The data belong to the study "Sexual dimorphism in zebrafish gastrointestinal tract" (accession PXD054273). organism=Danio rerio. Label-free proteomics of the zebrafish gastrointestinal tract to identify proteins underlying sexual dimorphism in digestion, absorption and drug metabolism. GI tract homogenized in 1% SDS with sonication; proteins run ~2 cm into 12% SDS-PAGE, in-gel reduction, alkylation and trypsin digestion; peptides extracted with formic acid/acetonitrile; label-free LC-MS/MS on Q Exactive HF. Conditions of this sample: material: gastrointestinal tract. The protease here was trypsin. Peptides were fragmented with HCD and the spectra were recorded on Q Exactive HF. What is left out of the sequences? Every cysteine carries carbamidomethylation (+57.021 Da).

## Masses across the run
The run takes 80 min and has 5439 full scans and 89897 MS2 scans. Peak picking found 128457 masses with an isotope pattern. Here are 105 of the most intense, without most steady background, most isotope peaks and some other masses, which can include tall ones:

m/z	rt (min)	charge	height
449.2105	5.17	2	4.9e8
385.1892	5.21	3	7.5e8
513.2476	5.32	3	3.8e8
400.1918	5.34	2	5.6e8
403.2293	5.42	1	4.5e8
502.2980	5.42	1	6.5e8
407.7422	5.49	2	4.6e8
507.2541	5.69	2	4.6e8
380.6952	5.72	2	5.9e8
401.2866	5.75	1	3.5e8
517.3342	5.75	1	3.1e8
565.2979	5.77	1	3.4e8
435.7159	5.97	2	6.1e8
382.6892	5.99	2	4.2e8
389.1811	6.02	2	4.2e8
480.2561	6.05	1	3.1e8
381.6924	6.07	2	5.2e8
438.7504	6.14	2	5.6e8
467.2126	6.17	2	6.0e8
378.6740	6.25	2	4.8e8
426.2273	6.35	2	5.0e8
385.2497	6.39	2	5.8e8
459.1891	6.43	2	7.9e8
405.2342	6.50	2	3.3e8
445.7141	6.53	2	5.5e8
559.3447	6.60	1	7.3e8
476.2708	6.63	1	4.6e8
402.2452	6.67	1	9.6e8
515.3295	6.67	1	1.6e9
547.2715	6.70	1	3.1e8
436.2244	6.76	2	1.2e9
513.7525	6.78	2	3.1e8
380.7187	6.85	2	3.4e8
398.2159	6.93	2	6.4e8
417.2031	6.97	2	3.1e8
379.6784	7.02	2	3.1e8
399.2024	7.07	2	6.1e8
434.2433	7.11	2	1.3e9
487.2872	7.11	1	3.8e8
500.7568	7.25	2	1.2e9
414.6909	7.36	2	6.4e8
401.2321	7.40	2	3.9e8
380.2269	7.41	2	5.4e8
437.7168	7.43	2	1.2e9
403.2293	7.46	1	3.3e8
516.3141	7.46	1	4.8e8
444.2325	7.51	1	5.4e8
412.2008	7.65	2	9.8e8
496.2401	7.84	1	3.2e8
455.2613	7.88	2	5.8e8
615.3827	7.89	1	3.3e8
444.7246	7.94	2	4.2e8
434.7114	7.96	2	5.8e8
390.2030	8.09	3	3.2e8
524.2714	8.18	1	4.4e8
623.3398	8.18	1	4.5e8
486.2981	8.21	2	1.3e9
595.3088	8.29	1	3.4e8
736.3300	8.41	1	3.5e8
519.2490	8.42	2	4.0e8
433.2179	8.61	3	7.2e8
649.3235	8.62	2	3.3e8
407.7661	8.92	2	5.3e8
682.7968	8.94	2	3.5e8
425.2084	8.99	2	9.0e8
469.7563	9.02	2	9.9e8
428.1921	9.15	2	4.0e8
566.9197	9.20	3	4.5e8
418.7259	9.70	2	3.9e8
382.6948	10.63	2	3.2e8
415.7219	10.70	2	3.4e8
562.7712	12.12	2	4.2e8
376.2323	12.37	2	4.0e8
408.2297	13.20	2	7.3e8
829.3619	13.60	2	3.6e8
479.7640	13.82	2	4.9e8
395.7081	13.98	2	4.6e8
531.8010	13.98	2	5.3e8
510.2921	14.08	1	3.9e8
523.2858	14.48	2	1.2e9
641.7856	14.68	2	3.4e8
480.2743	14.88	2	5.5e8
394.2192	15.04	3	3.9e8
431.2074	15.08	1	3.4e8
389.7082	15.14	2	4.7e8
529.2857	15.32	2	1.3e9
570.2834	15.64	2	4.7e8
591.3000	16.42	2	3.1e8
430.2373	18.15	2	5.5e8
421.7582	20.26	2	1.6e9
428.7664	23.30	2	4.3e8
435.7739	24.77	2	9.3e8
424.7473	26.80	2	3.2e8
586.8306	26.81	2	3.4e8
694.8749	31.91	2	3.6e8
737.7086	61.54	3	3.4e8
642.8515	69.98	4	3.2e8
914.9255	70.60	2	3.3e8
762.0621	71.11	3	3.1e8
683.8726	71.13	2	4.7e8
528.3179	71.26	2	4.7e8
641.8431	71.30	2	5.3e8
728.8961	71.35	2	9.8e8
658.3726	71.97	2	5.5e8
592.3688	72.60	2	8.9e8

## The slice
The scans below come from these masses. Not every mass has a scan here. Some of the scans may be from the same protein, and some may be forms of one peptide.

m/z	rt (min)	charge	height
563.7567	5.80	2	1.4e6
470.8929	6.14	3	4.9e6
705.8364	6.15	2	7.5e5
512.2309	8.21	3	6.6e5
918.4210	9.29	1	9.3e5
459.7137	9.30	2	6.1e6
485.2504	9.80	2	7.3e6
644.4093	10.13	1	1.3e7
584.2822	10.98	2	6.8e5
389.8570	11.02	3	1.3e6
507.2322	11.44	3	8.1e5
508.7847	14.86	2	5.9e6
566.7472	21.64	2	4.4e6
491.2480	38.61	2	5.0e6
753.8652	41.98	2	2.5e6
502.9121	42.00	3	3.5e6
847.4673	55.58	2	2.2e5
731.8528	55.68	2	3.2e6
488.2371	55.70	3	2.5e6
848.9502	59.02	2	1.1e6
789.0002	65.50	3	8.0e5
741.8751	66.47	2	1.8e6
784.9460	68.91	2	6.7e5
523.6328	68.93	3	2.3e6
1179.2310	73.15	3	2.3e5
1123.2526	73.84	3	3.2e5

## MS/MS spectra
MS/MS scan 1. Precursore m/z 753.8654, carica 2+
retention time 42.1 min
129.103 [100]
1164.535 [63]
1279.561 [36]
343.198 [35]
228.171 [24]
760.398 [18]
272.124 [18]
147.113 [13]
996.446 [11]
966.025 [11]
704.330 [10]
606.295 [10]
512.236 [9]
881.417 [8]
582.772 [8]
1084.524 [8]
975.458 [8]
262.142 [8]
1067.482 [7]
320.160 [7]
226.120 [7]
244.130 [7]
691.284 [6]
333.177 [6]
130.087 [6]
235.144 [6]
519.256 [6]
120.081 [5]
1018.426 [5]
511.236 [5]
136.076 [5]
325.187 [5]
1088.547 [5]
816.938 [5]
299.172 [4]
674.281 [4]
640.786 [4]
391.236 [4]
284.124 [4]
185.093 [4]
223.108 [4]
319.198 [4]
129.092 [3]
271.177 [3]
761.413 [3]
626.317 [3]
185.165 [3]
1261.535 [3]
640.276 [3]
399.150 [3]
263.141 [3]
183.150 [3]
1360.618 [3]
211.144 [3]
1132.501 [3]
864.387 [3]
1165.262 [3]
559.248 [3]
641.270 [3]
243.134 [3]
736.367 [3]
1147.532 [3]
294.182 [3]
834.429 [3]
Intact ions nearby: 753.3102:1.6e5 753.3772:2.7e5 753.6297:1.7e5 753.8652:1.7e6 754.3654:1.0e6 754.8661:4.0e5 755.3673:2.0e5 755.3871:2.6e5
Peaks accounted for: 129.103 = y1-H2O, 1164.535 = y10, 1279.561 = y11, 343.198 = b3, 228.171 = b2, 147.113 = y1, 996.446 = y8, 704.330 = y12²⁺, 606.295 = y5, 881.417 = y7, 582.772 = y10²⁺, 262.142 = y2, 1067.482 = y9, 244.130 = y2-H2O, 333.177 = y3, 130.087 = y1-NH3, 519.256 = y4, 120.081 = Imm-F, 325.187 = b3-H2O, 284.124 = internal-DPA, 626.317 = b6, 1261.535 = y11-H2O, 640.276 = y11²⁺, 399.150 = internal-DPAD, 1360.618 = b12, 211.144 = b2-NH3, 864.387 = y7-NH3, 559.248 = internal-PADQF, 736.367 = b7-H2O
Sequences that fit:
* VKDPADQFSWADK (99%)

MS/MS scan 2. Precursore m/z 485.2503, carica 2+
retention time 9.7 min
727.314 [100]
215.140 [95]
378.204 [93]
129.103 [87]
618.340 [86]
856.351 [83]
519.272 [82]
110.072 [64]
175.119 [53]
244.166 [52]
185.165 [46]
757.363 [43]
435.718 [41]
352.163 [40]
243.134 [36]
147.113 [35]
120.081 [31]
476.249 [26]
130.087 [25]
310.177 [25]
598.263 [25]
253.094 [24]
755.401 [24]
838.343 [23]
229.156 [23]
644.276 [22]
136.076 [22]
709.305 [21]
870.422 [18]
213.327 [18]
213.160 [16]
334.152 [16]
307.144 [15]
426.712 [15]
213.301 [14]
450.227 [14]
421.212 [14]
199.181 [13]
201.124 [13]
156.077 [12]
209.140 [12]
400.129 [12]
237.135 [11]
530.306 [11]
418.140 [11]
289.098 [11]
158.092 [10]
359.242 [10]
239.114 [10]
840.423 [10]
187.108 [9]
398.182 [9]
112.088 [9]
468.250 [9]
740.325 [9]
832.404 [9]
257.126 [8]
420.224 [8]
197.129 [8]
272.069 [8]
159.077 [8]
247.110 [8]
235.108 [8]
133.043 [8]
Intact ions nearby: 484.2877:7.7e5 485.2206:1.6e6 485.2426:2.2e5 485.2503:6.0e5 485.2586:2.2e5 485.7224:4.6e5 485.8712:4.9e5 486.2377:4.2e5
Peaks accounted for: 378.204 = y6²⁺, 618.340 = y5, 519.272 = y4, 110.072 = Imm-H, 175.119 = y1, 435.718 = y7²⁺, 352.163 = b3, 476.249 = prec-H2O²⁺, 755.401 = y6, 870.422 = y7, 334.152 = b3-H2O, 426.712 = y7-H2O²⁺, 158.092 = y1-NH3, 359.242 = y3, 187.108 = a2, 112.088 = Imm-R-NH3, 133.043 = Imm-C(cam)
Sequences that fit:
* VDHVCALR (99%)

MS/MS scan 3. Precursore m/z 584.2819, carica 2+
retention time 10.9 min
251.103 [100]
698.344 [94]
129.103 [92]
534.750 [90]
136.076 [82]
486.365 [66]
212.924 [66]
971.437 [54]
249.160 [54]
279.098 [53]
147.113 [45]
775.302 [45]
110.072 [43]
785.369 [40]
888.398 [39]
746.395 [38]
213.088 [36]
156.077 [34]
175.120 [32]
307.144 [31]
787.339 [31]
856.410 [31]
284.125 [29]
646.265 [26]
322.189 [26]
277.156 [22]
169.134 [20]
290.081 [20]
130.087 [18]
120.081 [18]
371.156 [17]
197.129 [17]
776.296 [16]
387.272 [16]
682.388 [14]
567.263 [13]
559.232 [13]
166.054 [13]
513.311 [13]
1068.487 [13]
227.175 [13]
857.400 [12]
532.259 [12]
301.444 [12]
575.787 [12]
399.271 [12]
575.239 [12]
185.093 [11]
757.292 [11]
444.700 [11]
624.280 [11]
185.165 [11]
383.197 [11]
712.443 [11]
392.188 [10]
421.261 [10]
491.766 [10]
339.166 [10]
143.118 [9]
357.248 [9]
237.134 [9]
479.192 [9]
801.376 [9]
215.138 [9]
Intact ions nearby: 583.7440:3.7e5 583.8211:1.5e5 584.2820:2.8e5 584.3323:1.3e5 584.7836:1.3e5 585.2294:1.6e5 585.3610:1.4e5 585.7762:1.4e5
Peaks accounted for: 698.344 = y6, 534.750 = y10²⁺, 971.437 = y9, 110.072 = Imm-H, 785.369 = y7, 175.120 = y1, 856.410 = y8, 284.125 = internal-PDA, 169.134 = a2, 371.156 = internal-PDAS, 197.129 = b2, 1068.487 = y10, 383.197 = b4
Sequences that fit:
* VPDASPASMHR (99%)

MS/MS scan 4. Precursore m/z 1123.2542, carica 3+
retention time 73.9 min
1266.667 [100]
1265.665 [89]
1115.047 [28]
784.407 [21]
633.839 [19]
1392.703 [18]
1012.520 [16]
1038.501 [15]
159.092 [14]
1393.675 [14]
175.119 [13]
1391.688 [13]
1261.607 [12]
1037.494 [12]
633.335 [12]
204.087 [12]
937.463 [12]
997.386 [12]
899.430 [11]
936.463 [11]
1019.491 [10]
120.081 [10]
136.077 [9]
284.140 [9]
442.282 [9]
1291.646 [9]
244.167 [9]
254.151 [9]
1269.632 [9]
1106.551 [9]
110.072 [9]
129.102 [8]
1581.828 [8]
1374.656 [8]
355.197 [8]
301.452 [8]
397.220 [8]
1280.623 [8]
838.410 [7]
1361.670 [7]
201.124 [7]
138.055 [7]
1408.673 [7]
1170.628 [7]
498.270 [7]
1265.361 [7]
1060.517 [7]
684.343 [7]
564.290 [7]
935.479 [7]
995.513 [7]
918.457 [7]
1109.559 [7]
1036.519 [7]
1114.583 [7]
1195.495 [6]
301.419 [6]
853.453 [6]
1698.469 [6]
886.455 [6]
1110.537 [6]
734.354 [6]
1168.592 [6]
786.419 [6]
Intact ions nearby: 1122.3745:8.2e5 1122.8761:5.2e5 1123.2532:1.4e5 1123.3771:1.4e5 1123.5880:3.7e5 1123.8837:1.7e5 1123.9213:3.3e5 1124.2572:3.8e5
Peaks accounted for: 1266.667 = y13+i, 1265.665 = y13, 784.407 = y8, 1392.703 = b14+i, 1012.520 = y10, 1038.501 = b10+i, 159.092 = Imm-W, 175.119 = y1, 1391.688 = b14, 1037.494 = b10, 633.335 = y13²⁺, 937.463 = b9+i, 899.430 = y9, 936.463 = b9, 1019.491 = b10-H2O, 136.077 = Imm-Y, 442.282 = y4, 254.151 = internal-PGV, 355.197 = b4, 498.270 = internal-TPWI, 918.457 = b9-H2O, 1168.592 = y12
Sequences that fit:
* GSPISAM[Oxidation]YLTPGVTPWITTLPGVIDGGNNPGIR (40%)

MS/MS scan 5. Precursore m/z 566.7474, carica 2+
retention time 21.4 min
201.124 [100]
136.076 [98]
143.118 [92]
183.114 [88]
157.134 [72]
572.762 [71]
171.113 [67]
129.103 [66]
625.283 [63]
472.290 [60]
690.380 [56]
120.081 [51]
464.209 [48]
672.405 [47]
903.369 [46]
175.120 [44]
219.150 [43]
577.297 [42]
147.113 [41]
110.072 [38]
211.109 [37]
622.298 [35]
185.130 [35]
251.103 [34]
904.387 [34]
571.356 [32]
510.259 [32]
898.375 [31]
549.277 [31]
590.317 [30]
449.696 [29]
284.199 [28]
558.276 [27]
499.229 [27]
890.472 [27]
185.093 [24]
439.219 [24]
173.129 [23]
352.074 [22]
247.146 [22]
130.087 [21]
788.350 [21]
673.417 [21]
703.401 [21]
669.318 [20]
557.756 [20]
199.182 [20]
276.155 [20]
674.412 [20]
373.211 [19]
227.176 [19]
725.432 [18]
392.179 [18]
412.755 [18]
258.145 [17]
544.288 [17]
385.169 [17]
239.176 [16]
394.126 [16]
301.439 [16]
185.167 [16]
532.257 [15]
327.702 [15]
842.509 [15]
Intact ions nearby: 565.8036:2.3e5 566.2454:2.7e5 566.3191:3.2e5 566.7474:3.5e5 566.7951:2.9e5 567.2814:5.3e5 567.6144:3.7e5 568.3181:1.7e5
Peaks accounted for: 201.124 = a2, 136.076 = Imm-Y, 129.103 = y1-H2O, 625.283 = y5, 903.369 = y7, 147.113 = y1, 211.109 = b2-H2O, 510.259 = y4, 439.219 = y3, 130.087 = y1-NH3, 788.350 = y6, 276.155 = y2, 258.145 = y2-H2O, 394.126 = internal-DYD
Sequences that fit:
* EVDYDAYEK at M+1 (99%)

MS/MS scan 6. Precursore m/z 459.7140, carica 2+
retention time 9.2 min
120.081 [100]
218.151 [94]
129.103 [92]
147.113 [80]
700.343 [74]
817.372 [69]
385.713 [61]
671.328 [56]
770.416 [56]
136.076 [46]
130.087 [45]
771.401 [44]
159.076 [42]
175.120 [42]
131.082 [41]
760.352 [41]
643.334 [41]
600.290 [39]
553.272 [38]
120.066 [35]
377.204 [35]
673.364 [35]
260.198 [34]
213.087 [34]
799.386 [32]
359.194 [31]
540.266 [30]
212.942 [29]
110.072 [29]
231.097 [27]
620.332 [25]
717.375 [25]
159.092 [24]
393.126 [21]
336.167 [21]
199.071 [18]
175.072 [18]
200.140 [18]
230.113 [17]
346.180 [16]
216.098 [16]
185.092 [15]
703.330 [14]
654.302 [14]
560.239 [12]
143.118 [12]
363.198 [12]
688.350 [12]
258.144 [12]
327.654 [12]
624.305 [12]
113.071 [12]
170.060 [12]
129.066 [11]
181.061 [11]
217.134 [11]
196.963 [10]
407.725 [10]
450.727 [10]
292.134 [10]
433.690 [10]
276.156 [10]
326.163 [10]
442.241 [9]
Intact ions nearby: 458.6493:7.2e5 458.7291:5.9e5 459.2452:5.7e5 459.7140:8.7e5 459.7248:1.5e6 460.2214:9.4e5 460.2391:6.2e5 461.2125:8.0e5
Peaks accounted for: 129.103 = y1-H2O, 147.113 = y1, 817.372 = y7, 136.076 = Imm-Y, 130.087 = y1-NH3, 159.076 = b2, 131.082 = a2, 760.352 = y6, 377.204 = y3, 359.194 = y3-H2O, 540.266 = y4, 216.098 = b3, 703.330 = y5, 258.144 = y2-H2O, 276.156 = y2
Sequences that fit:
* TGGYYTEK (99%)

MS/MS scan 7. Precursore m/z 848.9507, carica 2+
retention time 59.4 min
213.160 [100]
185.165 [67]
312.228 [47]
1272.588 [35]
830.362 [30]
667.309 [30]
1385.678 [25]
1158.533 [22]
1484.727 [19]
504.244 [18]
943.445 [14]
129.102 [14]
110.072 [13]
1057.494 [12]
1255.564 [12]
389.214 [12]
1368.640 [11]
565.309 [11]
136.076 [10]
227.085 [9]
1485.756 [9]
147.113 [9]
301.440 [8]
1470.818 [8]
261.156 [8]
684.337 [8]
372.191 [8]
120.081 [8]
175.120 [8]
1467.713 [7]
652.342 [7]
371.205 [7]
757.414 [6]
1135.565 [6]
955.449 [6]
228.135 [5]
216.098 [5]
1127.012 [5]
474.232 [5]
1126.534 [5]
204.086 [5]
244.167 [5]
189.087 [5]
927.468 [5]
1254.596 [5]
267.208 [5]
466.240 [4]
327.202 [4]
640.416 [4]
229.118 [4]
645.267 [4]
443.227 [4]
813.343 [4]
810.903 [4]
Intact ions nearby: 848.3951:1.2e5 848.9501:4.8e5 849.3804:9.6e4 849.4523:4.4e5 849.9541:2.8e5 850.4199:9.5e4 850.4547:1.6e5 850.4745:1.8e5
Peaks accounted for: 213.160 = b2, 185.165 = a2, 312.228 = b3, 1272.588 = y10, 830.362 = y6, 667.309 = y5, 1385.678 = y11, 1158.533 = y9, 1484.727 = y12, 504.244 = y4, 943.445 = y7, 129.102 = y1-H2O, 1057.494 = y8, 1255.564 = y10-NH3, 389.214 = y3, 1368.640 = y11-NH3, 136.076 = Imm-Y, 147.113 = y1, 261.156 = y2, 684.337 = y11-H2O²⁺, 372.191 = y3-NH3, 1467.713 = y12-NH3, 371.205 = y3-H2O, 228.135 = internal-LN, 216.098 = internal-NT, 1254.596 = y10-H2O, 327.202 = internal-VLN, 443.227 = internal-LNTN, 813.343 = y6-NH3
Sequences that fit:
* VIVLNTNLYYDQNK (99%)

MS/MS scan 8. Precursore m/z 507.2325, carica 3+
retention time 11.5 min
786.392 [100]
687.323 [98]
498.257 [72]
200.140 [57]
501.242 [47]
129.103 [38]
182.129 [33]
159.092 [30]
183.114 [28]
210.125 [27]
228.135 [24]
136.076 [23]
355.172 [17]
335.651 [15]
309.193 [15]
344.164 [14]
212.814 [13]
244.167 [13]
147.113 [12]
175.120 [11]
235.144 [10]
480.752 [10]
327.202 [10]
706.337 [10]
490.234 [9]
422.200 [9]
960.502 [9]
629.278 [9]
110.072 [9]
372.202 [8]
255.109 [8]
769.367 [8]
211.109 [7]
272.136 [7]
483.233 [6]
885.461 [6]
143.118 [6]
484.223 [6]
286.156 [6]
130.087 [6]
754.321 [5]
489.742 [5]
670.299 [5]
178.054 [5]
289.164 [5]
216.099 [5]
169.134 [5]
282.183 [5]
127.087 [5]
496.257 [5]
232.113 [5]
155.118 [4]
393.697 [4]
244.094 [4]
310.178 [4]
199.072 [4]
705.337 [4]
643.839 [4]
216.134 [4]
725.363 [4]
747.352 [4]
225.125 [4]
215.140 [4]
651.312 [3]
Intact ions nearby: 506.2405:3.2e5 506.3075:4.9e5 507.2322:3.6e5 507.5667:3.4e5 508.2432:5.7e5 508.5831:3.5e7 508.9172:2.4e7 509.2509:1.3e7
Peaks accounted for: 129.103 = y1-H2O, 136.076 = Imm-Y, 244.167 = y2, 147.113 = y1, 235.144 = a2, 110.072 = Imm-H, 484.223 = y8²⁺, 130.087 = y1-NH3
Sequences that fit:
* VYSAMGNHDYHPK at M+1 (40%)

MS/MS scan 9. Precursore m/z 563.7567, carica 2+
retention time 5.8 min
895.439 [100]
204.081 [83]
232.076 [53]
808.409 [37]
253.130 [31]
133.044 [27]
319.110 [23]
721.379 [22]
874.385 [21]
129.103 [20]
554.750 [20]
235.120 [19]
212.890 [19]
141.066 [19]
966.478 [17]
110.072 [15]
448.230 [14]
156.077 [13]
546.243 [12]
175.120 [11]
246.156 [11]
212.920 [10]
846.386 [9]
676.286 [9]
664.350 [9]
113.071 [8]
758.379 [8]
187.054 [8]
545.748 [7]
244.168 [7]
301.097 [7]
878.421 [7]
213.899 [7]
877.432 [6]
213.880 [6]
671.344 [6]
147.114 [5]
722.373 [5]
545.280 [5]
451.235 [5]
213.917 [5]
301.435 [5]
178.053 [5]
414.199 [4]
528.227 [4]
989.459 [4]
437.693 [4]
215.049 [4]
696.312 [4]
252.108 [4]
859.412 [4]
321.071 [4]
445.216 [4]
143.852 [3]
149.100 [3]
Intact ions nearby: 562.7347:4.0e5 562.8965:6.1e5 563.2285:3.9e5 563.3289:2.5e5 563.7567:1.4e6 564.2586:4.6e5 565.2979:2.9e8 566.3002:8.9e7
Peaks accounted for: 895.439 = y9, 204.081 = a2, 232.076 = b2, 808.409 = y8, 253.130 = y2, 133.044 = a1, 319.110 = b3, 721.379 = y7, 874.385 = b9, 554.750 = prec-H2O²⁺, 235.120 = y2-H2O, 966.478 = y10, 110.072 = Imm-H, 448.230 = y9²⁺, 156.077 = y1, 846.386 = a9, 676.286 = b7, 664.350 = y6, 301.097 = b3-H2O, 878.421 = y9-NH3, 877.432 = y9-H2O, 451.235 = y4, 437.693 = b9²⁺
Sequences that fit:
* CASSGGRPTPH (99%)

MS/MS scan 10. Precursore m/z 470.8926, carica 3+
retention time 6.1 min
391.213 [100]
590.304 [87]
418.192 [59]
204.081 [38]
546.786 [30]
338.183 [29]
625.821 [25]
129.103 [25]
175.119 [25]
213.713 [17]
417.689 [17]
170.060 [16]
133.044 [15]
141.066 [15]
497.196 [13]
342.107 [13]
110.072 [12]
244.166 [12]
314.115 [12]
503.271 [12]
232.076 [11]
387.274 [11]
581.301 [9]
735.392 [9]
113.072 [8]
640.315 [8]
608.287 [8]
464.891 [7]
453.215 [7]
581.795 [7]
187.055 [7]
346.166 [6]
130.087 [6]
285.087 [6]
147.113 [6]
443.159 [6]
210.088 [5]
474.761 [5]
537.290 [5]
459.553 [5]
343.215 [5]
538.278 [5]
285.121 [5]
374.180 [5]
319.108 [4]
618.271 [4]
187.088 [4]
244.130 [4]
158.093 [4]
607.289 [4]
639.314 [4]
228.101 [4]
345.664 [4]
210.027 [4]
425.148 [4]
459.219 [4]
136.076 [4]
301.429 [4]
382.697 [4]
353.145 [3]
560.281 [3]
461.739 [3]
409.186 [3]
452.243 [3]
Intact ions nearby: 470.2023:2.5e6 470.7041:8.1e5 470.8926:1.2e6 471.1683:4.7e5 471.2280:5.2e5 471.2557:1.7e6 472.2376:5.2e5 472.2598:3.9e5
Compared with scan 9, this peptide measures about 284.16 Da heavier. Recurring here: scan 9's b2 and b3. Shifted by that mass, divided by the ion's charge: that scan's y2 to 537.290 (y5 here), y4 to 735.392 (y7 here), y9²⁺ to 590.304 (y12²⁺ here).
Peaks accounted for: 590.304 = y12²⁺, 204.081 = a2, 546.786 = y11²⁺, 625.821 = y13²⁺, 175.119 = y1, 133.044 = a1, 110.072 = Imm-H, 503.271 = y10²⁺, 232.076 = b2, 581.301 = y12-H2O²⁺, 735.392 = y7, 464.891 = prec-H2O³⁺, 581.795 = y12-NH3²⁺, 474.761 = y9²⁺, 537.290 = y5, 538.278 = y11-NH3²⁺, 319.108 = b3, 158.093 = y1-NH3
Sequences that fit:
* CASSGGRPTPHAGR (99%)

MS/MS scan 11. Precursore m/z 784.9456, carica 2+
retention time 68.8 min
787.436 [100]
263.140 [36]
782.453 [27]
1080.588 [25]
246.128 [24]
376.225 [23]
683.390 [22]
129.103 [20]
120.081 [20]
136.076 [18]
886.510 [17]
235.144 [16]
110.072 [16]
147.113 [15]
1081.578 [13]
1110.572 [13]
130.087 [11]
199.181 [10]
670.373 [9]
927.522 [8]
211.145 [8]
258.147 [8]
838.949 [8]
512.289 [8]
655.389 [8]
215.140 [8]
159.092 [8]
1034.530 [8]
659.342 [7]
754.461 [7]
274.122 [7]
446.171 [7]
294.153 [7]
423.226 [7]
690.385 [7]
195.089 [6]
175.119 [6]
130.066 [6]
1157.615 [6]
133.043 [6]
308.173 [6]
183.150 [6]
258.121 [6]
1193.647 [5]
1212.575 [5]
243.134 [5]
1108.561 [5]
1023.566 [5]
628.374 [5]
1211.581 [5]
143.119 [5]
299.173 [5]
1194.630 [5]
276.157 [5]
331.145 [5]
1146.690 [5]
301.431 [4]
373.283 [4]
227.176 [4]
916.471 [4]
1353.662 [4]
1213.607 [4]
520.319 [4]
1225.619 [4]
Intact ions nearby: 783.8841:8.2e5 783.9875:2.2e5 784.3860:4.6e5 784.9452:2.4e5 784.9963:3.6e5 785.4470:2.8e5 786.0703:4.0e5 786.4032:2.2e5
Peaks accounted for: 787.436 = y7, 263.140 = b2, 782.453 = b7, 1080.588 = y10, 376.225 = b3, 683.390 = b6, 129.103 = y1-H2O, 120.081 = Imm-F, 136.076 = Imm-Y, 886.510 = y8, 235.144 = a2, 110.072 = Imm-H, 147.113 = y1, 130.087 = y1-NH3, 199.181 = internal-LI-CO, 258.147 = y2-H2O, 512.289 = y9²⁺, 754.461 = a7, 423.226 = y3, 690.385 = y6, 195.089 = internal-GH, 308.173 = internal-IGH, 1023.566 = y9, 276.157 = y2, 227.176 = internal-LI
Sequences that fit:
* VYLIGHVPPGLFEK (99%)

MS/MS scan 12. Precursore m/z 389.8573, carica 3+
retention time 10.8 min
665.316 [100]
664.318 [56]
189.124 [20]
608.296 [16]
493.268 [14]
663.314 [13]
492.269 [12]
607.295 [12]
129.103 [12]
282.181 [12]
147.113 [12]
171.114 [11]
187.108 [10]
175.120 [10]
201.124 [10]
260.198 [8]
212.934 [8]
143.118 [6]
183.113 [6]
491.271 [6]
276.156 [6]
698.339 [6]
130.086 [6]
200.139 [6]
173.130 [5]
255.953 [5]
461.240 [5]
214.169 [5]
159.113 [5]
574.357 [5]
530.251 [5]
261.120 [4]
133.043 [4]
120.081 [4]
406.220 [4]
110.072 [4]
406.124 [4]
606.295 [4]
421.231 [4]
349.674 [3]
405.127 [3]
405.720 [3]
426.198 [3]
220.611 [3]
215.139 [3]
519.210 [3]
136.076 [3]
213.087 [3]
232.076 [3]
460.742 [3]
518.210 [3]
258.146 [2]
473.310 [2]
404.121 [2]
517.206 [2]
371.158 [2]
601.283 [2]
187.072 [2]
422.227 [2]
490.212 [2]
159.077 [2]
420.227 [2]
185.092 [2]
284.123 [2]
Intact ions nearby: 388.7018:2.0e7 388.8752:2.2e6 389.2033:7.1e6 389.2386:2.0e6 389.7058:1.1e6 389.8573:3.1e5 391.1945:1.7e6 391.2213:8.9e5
Peaks accounted for: 175.120 = y1, 698.339 = y6, 530.251 = y4, 110.072 = Imm-H, 349.674 = y6²⁺, 426.198 = y3-NH3, 601.283 = y5
Sequences that fit:
* VPDASPASMHR (90%)
Further peaks fit a co-eluting peptide: IGDACLK (2+, m/z 388.70): 147.113 = y1, 171.114 = b2, 260.198 = y2, 420.227 = y3, 517.206 = b5, 606.295 = y5, 663.314 = y6

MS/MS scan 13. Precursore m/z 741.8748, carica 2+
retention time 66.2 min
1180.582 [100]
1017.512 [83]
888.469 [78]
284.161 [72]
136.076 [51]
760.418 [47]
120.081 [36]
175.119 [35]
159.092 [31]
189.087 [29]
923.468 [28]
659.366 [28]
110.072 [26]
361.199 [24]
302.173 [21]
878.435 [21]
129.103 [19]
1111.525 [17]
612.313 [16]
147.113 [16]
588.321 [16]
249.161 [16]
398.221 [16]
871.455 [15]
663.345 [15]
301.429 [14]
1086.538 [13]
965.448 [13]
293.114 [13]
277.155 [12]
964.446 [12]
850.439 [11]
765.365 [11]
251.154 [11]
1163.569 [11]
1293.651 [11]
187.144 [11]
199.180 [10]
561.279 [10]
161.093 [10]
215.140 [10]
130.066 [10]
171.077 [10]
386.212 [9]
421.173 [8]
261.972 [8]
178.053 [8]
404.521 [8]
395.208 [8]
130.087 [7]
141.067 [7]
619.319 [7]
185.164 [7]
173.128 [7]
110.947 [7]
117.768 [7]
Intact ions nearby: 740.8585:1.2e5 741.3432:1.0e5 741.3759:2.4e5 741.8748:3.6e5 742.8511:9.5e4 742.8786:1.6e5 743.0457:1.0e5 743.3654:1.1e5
Peaks accounted for: 1180.582 = y9, 1017.512 = y8, 888.469 = y7, 284.161 = b3-H2O, 136.076 = Imm-Y, 760.418 = y6, 175.119 = y1, 159.092 = Imm-W, 189.087 = b2, 659.366 = y5, 361.199 = y2, 302.173 = b3, 588.321 = y4, 249.161 = internal-IY-CO, 871.455 = y7-NH3, 293.114 = internal-YE, 277.155 = internal-IY, 1163.569 = y9-NH3, 1293.651 = y10, 187.144 = internal-TI-CO, 161.093 = a2, 215.140 = internal-TI, 171.077 = b2-H2O, 421.173 = internal-YEQ
Sequences that fit:
* STIYEQTANLWR at M+1 (99%)

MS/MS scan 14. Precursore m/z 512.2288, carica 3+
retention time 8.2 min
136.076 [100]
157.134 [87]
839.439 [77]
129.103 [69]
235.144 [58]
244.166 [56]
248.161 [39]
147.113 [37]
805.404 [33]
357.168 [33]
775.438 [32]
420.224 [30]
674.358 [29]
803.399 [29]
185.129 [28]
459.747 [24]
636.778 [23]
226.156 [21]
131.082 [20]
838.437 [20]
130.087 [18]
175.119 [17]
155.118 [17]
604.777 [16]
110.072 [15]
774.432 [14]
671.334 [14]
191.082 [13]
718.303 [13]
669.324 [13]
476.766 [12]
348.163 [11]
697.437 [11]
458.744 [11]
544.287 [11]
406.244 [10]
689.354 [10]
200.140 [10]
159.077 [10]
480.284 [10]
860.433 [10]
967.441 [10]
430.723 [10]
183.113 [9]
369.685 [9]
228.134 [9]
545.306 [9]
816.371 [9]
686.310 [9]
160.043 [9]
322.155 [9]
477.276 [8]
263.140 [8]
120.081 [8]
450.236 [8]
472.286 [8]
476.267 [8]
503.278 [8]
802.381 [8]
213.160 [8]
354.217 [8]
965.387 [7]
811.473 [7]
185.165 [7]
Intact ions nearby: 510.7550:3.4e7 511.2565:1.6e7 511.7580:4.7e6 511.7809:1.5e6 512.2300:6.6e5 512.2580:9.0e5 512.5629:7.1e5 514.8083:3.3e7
Peaks accounted for: 136.076 = Imm-Y, 129.103 = y1-H2O, 235.144 = a2, 244.166 = y2, 147.113 = y1, 636.778 = y11²⁺, 226.156 = y2-H2O, 130.087 = y1-NH3, 604.777 = y11-CH4SO²⁺, 110.072 = Imm-H, 718.303 = y12²⁺, 544.287 = y4, 967.441 = y8, 686.310 = y12-CH4SO²⁺, 263.140 = b2
Sequences that fit:
* VYSAM[Oxidation]GNHDYHPK (99%)

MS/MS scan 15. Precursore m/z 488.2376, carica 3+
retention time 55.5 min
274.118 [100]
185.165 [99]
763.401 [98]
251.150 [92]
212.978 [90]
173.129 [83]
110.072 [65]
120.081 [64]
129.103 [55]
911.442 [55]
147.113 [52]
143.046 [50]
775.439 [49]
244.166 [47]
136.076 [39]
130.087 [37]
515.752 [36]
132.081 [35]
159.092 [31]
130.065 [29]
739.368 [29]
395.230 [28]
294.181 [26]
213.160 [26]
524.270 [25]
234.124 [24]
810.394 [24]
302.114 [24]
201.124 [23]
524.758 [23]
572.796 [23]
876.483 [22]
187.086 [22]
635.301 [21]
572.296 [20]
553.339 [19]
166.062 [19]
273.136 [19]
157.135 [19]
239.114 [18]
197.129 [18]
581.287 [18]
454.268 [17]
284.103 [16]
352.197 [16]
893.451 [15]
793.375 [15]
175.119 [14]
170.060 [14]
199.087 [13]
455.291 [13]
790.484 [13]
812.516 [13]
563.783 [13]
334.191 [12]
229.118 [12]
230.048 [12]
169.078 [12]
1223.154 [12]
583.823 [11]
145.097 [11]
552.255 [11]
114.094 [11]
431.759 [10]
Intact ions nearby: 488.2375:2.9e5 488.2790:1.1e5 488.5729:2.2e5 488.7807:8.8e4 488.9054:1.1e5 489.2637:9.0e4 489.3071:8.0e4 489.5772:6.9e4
Peaks accounted for: 274.118 = a2, 110.072 = Imm-H, 120.081 = Imm-F, 129.103 = y1-H2O, 911.442 = y8, 147.113 = y1, 130.087 = y1-NH3, 515.752 = y9-H2O²⁺, 159.092 = Imm-W, 739.368 = y6, 395.230 = y3, 294.181 = y2, 524.270 = y4, 810.394 = y7, 302.114 = b2, 524.758 = y9²⁺, 572.796 = y10-NH3²⁺, 635.301 = b5-H2O, 572.296 = y10-H2O²⁺, 581.287 = y10²⁺, 284.103 = b2-H2O, 352.197 = internal-LHT, 893.451 = y8-H2O, 793.375 = b7-H2O, 552.255 = b4
Sequences that fit:
* DWLHTASQETFK (99%)

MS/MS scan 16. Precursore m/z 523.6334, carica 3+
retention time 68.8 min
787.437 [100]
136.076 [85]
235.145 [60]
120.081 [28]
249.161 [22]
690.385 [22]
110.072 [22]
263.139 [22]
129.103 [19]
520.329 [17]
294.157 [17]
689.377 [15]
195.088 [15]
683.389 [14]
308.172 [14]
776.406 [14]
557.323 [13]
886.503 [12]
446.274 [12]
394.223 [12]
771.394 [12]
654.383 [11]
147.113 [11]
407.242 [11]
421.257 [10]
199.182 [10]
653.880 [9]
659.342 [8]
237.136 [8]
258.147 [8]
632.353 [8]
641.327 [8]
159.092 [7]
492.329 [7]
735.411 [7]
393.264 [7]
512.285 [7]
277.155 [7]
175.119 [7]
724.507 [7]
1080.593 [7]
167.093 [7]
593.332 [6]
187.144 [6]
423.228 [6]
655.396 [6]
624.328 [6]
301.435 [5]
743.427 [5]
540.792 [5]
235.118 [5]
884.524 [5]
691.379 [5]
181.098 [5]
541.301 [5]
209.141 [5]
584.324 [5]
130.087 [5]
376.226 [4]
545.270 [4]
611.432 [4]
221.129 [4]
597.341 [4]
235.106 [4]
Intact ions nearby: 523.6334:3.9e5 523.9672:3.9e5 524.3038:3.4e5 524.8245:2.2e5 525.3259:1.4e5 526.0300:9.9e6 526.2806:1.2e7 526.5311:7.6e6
The same neutral mass as scan 11, in a different charge state and at about the same time. Recurring here: that scan's b6, y1, y3, y6, y7, y8, y9²⁺ and y10.
Peaks accounted for: 787.437 = y7, 136.076 = Imm-Y, 235.145 = a2, 120.081 = Imm-F, 249.161 = internal-YL-CO, 690.385 = y6, 110.072 = Imm-H, 263.139 = b2, 129.103 = y1-H2O, 294.157 = internal-GHV, 195.088 = internal-GH, 683.389 = b6, 308.172 = internal-IGH, 886.503 = y8, 394.223 = y7²⁺, 654.383 = y12²⁺+i, 147.113 = y1, 407.242 = internal-IGHV, 421.257 = internal-LIGH, 653.880 = y12²⁺, 237.136 = internal-HV, 258.147 = y2-H2O, 641.327 = internal-PPGLFE, 735.411 = y13²⁺, 512.285 = y9²⁺, 277.155 = internal-YL, 1080.593 = y10, 167.093 = internal-GH-CO, 593.332 = y5, 423.228 = y3, 655.396 = a6, 540.792 = y10²⁺, 209.141 = internal-HV-CO, 130.087 = y1-NH3, 376.226 = b3, 597.341 = y11²⁺
Sequences that fit:
* VYLIGHVPPGLFEK (99%)

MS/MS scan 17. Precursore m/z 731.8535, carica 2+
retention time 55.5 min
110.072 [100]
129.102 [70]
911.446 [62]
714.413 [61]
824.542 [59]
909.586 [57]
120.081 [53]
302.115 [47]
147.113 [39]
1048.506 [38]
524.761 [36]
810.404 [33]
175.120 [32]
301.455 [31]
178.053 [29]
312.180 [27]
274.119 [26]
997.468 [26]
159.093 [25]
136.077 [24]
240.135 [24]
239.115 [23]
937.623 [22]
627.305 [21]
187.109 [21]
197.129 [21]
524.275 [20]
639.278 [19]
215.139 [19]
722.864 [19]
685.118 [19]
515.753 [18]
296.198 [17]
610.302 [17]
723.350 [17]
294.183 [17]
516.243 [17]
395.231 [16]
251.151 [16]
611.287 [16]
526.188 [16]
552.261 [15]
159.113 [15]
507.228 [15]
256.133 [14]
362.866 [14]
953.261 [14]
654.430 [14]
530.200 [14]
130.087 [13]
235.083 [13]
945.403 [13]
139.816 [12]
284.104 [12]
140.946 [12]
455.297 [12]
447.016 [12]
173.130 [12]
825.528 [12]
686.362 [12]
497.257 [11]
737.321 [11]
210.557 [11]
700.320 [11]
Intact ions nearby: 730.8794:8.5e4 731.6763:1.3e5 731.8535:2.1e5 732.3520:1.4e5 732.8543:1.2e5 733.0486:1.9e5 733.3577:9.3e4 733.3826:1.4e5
The same neutral mass as scan 15, in a different charge state and at about the same time. Shared peaks include scan 15's b4, y1, y2, y3, y4, y7, y8 and y9²⁺.
Peaks accounted for: 110.072 = Imm-H, 129.102 = y1-H2O, 911.446 = y8, 120.081 = Imm-F, 302.115 = b2, 147.113 = y1, 1048.506 = y9, 524.761 = y9²⁺, 810.404 = y7, 274.119 = a2, 159.093 = Imm-W, 524.275 = y4, 515.753 = y9-H2O²⁺, 723.350 = prec-NH3²⁺, 294.183 = y2, 516.243 = y9-NH3²⁺, 395.231 = y3, 552.261 = b4, 130.087 = y1-NH3, 284.104 = b2-H2O
Sequences that fit:
* DWLHTASQETFK (99%)

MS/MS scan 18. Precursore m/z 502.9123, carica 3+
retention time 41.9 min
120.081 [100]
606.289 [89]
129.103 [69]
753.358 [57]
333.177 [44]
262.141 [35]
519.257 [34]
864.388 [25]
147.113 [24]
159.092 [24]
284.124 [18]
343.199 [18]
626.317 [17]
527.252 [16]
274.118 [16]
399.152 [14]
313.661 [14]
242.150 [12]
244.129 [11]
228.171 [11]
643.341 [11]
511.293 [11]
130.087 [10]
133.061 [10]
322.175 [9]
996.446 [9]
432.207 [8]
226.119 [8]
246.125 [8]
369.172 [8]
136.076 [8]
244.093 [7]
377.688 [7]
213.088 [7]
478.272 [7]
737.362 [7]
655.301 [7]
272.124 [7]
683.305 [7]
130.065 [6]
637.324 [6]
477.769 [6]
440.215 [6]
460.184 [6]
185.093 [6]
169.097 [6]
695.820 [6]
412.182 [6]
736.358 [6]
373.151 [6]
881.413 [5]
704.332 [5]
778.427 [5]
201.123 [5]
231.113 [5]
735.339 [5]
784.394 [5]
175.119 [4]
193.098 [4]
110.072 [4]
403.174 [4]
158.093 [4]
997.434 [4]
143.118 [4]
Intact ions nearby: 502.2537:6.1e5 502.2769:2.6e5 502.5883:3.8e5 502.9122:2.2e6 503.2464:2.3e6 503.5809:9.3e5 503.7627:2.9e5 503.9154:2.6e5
The same neutral mass as scan 1, at another charge and at about the same time. Shared peaks include scan 1's y1, y2, y3, y4, y5, y7, y8 and y12²⁺.
Peaks accounted for: 120.081 = Imm-F, 606.289 = y5, 129.103 = y1-H2O, 753.358 = y6, 333.177 = y3, 262.141 = y2, 519.257 = y4, 864.388 = y7-NH3, 147.113 = y1, 159.092 = Imm-W, 284.124 = internal-DPA, 343.199 = b3, 626.317 = b6, 274.118 = internal-SW, 399.152 = internal-DPAD, 313.661 = b6²⁺, 244.129 = y2-H2O, 228.171 = b2, 511.293 = b5, 130.087 = y1-NH3, 996.446 = y8, 432.207 = y7-H2O²⁺, 246.125 = internal-SW-CO, 244.093 = internal-DQ, 377.688 = b7²⁺, 213.088 = internal-DP, 460.184 = internal-SWAD, 185.093 = internal-DP-CO, 169.097 = internal-PA, 695.820 = y12-NH3²⁺, 412.182 = internal-PADQ, 736.358 = b7-H2O, 373.151 = internal-WAD, 881.413 = y7, 704.332 = y12²⁺
Sequences that fit:
* VKDPADQFSWADK (99%)

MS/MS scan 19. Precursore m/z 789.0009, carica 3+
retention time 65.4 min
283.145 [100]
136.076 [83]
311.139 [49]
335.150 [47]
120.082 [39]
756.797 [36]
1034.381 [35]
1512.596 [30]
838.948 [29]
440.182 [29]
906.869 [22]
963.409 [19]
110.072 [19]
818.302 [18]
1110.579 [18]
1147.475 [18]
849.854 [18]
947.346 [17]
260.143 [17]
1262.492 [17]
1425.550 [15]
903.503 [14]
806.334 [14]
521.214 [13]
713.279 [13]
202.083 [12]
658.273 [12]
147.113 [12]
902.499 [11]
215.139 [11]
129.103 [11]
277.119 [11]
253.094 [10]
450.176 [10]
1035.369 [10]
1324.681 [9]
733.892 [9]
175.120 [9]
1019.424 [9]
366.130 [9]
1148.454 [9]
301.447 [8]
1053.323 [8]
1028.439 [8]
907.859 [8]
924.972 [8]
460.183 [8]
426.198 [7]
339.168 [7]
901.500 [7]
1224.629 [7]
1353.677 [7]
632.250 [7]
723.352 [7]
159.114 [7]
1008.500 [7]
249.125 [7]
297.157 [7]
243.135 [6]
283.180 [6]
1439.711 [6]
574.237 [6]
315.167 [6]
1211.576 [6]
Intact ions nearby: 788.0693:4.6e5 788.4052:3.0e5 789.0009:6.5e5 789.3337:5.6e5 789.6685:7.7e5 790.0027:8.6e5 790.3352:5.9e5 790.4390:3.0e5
Peaks accounted for: 283.145 = a2, 136.076 = Imm-Y, 311.139 = b2, 335.150 = y2, 120.082 = Imm-F, 756.797 = y12²⁺, 1034.381 = y8, 1512.596 = y12, 440.182 = b3, 906.869 = y15²⁺, 963.409 = y16²⁺, 110.072 = Imm-H, 818.302 = y6, 1147.475 = y9, 849.854 = y14²⁺, 947.346 = y7, 1262.492 = y10, 1425.550 = y11, 806.334 = y13²⁺, 521.214 = y4, 713.279 = y11²⁺, 202.083 = internal-NS, 658.273 = y5, 215.139 = internal-EL-CO, 277.119 = internal-FE, 450.176 = y3, 175.120 = y1, 1019.424 = y17-NH3²⁺, 366.130 = internal-SYD, 249.125 = internal-FE-CO, 297.157 = internal-LNS-H2O, 243.135 = internal-EL, 574.237 = y9²⁺, 315.167 = internal-LNS
Sequences that fit:
* YFELNSVSYDLSECHADCR (99%)

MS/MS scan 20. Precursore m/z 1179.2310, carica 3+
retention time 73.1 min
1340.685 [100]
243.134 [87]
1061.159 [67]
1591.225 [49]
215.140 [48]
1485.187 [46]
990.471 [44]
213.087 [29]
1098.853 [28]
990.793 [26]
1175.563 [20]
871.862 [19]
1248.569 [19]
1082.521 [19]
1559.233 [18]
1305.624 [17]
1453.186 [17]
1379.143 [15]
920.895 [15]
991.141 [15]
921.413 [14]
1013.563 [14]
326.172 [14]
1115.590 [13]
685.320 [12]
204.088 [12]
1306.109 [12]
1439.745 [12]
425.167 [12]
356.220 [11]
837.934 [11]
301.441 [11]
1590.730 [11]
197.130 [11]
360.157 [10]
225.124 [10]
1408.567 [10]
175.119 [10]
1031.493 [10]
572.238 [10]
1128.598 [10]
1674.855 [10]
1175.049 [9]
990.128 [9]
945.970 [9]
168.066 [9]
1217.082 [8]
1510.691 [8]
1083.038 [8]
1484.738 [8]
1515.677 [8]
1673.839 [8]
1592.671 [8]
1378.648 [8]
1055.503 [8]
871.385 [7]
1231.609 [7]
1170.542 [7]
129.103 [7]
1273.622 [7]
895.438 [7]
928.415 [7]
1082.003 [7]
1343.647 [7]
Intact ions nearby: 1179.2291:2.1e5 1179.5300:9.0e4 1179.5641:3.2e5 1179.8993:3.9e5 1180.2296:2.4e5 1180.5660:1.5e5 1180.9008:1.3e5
Peaks accounted for: 1340.685 = y12, 243.134 = b2, 215.140 = a2, 1248.569 = y22²⁺, 1379.143 = y24²⁺+i, 1013.563 = y9, 326.172 = internal-LPD, 685.320 = internal-PDPDFI, 1439.745 = y13, 425.167 = internal-PDPD, 356.220 = b3, 1590.730 = y28²⁺, 360.157 = internal-PDF, 225.124 = b2-H2O, 175.119 = y1, 1031.493 = y19²⁺, 572.238 = internal-PDPDF, 1128.598 = y10, 1674.855 = y15+i, 1175.049 = y21²⁺, 1673.839 = y15, 1378.648 = y24²⁺, 1082.003 = y20²⁺
Sequences that fit:
* EILPDPDFIM[Oxidation]WTGDDTPHVPDDQLGEQAVLR (90%)

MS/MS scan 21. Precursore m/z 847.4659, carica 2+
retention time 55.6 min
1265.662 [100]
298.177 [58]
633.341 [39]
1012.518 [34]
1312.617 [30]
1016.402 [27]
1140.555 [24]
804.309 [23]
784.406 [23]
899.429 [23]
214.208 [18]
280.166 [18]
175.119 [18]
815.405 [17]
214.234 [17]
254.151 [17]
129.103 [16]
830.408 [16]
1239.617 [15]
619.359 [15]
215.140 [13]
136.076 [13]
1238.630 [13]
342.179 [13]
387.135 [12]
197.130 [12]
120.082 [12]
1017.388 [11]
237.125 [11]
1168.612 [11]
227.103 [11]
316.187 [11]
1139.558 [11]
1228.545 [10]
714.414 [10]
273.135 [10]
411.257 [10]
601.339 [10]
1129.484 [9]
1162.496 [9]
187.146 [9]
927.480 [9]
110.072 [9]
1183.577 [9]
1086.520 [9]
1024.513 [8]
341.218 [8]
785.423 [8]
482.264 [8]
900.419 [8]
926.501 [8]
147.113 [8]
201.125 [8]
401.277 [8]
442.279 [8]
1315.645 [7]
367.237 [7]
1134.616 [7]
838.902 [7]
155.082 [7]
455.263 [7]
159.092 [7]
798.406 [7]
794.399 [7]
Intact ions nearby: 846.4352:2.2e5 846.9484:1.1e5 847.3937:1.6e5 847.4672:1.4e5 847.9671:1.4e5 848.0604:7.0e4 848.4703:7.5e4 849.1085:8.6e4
Peaks accounted for: 1265.662 = y13, 298.177 = b3-H2O, 633.341 = y13²⁺, 1012.518 = y10, 784.406 = y8, 899.429 = y9, 175.119 = y1, 254.151 = internal-PGV, 215.140 = b2, 197.130 = b2-H2O, 1168.612 = y12, 316.187 = b3, 411.257 = b4-H2O, 187.146 = a2, 482.264 = internal-PGVID, 442.279 = y4, 367.237 = internal-LPGV
Sequences that fit:
* ITTLPGVIDGGNNPGIR (99%)

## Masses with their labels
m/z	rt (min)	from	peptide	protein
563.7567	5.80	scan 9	CASSGGRPTPH	smpdl3b
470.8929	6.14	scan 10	CASSGGRPTPHAGR	smpdl3b
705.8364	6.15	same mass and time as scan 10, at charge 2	CASSGGRPTPHAGR	smpdl3b
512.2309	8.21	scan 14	VYSAM[Oxidation]GNHDYHPK	smpdl3b
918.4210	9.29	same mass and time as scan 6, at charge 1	TGGYYTEK	smpdl3b
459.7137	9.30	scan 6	TGGYYTEK	smpdl3b
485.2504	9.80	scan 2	VDHVCALR	smpdl3b
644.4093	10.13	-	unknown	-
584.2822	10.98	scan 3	VPDASPASMHR	smpdl3b
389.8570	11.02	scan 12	VPDASPASMHR	smpdl3b
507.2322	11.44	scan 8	VYSAMGNHDYHPK at M+1 (only a guess)	smpdl3b, if the peptide is right
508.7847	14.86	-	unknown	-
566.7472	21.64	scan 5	EVDYDAYEK at M+1	smpdl3b
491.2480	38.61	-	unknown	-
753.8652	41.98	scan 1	VKDPADQFSWADK	smpdl3b
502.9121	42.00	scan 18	VKDPADQFSWADK	smpdl3b
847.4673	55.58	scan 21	ITTLPGVIDGGNNPGIR	smpdl3b
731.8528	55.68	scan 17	DWLHTASQETFK	smpdl3b
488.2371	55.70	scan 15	DWLHTASQETFK	smpdl3b
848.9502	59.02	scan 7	VIVLNTNLYYDQNK	smpdl3b
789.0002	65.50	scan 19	YFELNSVSYDLSECHADCR	smpdl3b
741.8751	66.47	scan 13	STIYEQTANLWR at M+1	smpdl3b
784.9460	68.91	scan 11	VYLIGHVPPGLFEK	smpdl3b
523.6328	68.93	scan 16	VYLIGHVPPGLFEK	smpdl3b
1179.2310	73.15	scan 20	EILPDPDFIM[Oxidation]WTGDDTPHVPDDQLGEQAVLR	smpdl3b
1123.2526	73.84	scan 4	GSPISAM[Oxidation]YLTPGVTPWITTLPGVIDGGNNPGIR (only a guess)	smpdl3b, if the peptide is right

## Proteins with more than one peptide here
- Scans 1, 2, 3, 5, 6, 7, 9, 10, 11, 12, 13, 14, 15, 16, 17, 18, 19, 20 and 21: 15 peptides of Acid sphingomyelinase-like phosphodiesterase (smpdl3b, A0A8M1P530). These scans cover residues 48-61, 83-113, 131-143, 151-182, 191-204, 209-221, 233-246, 309-325, 368-378 and 393-428 of its 457 residues. Scans 4 and 8 may belong here too.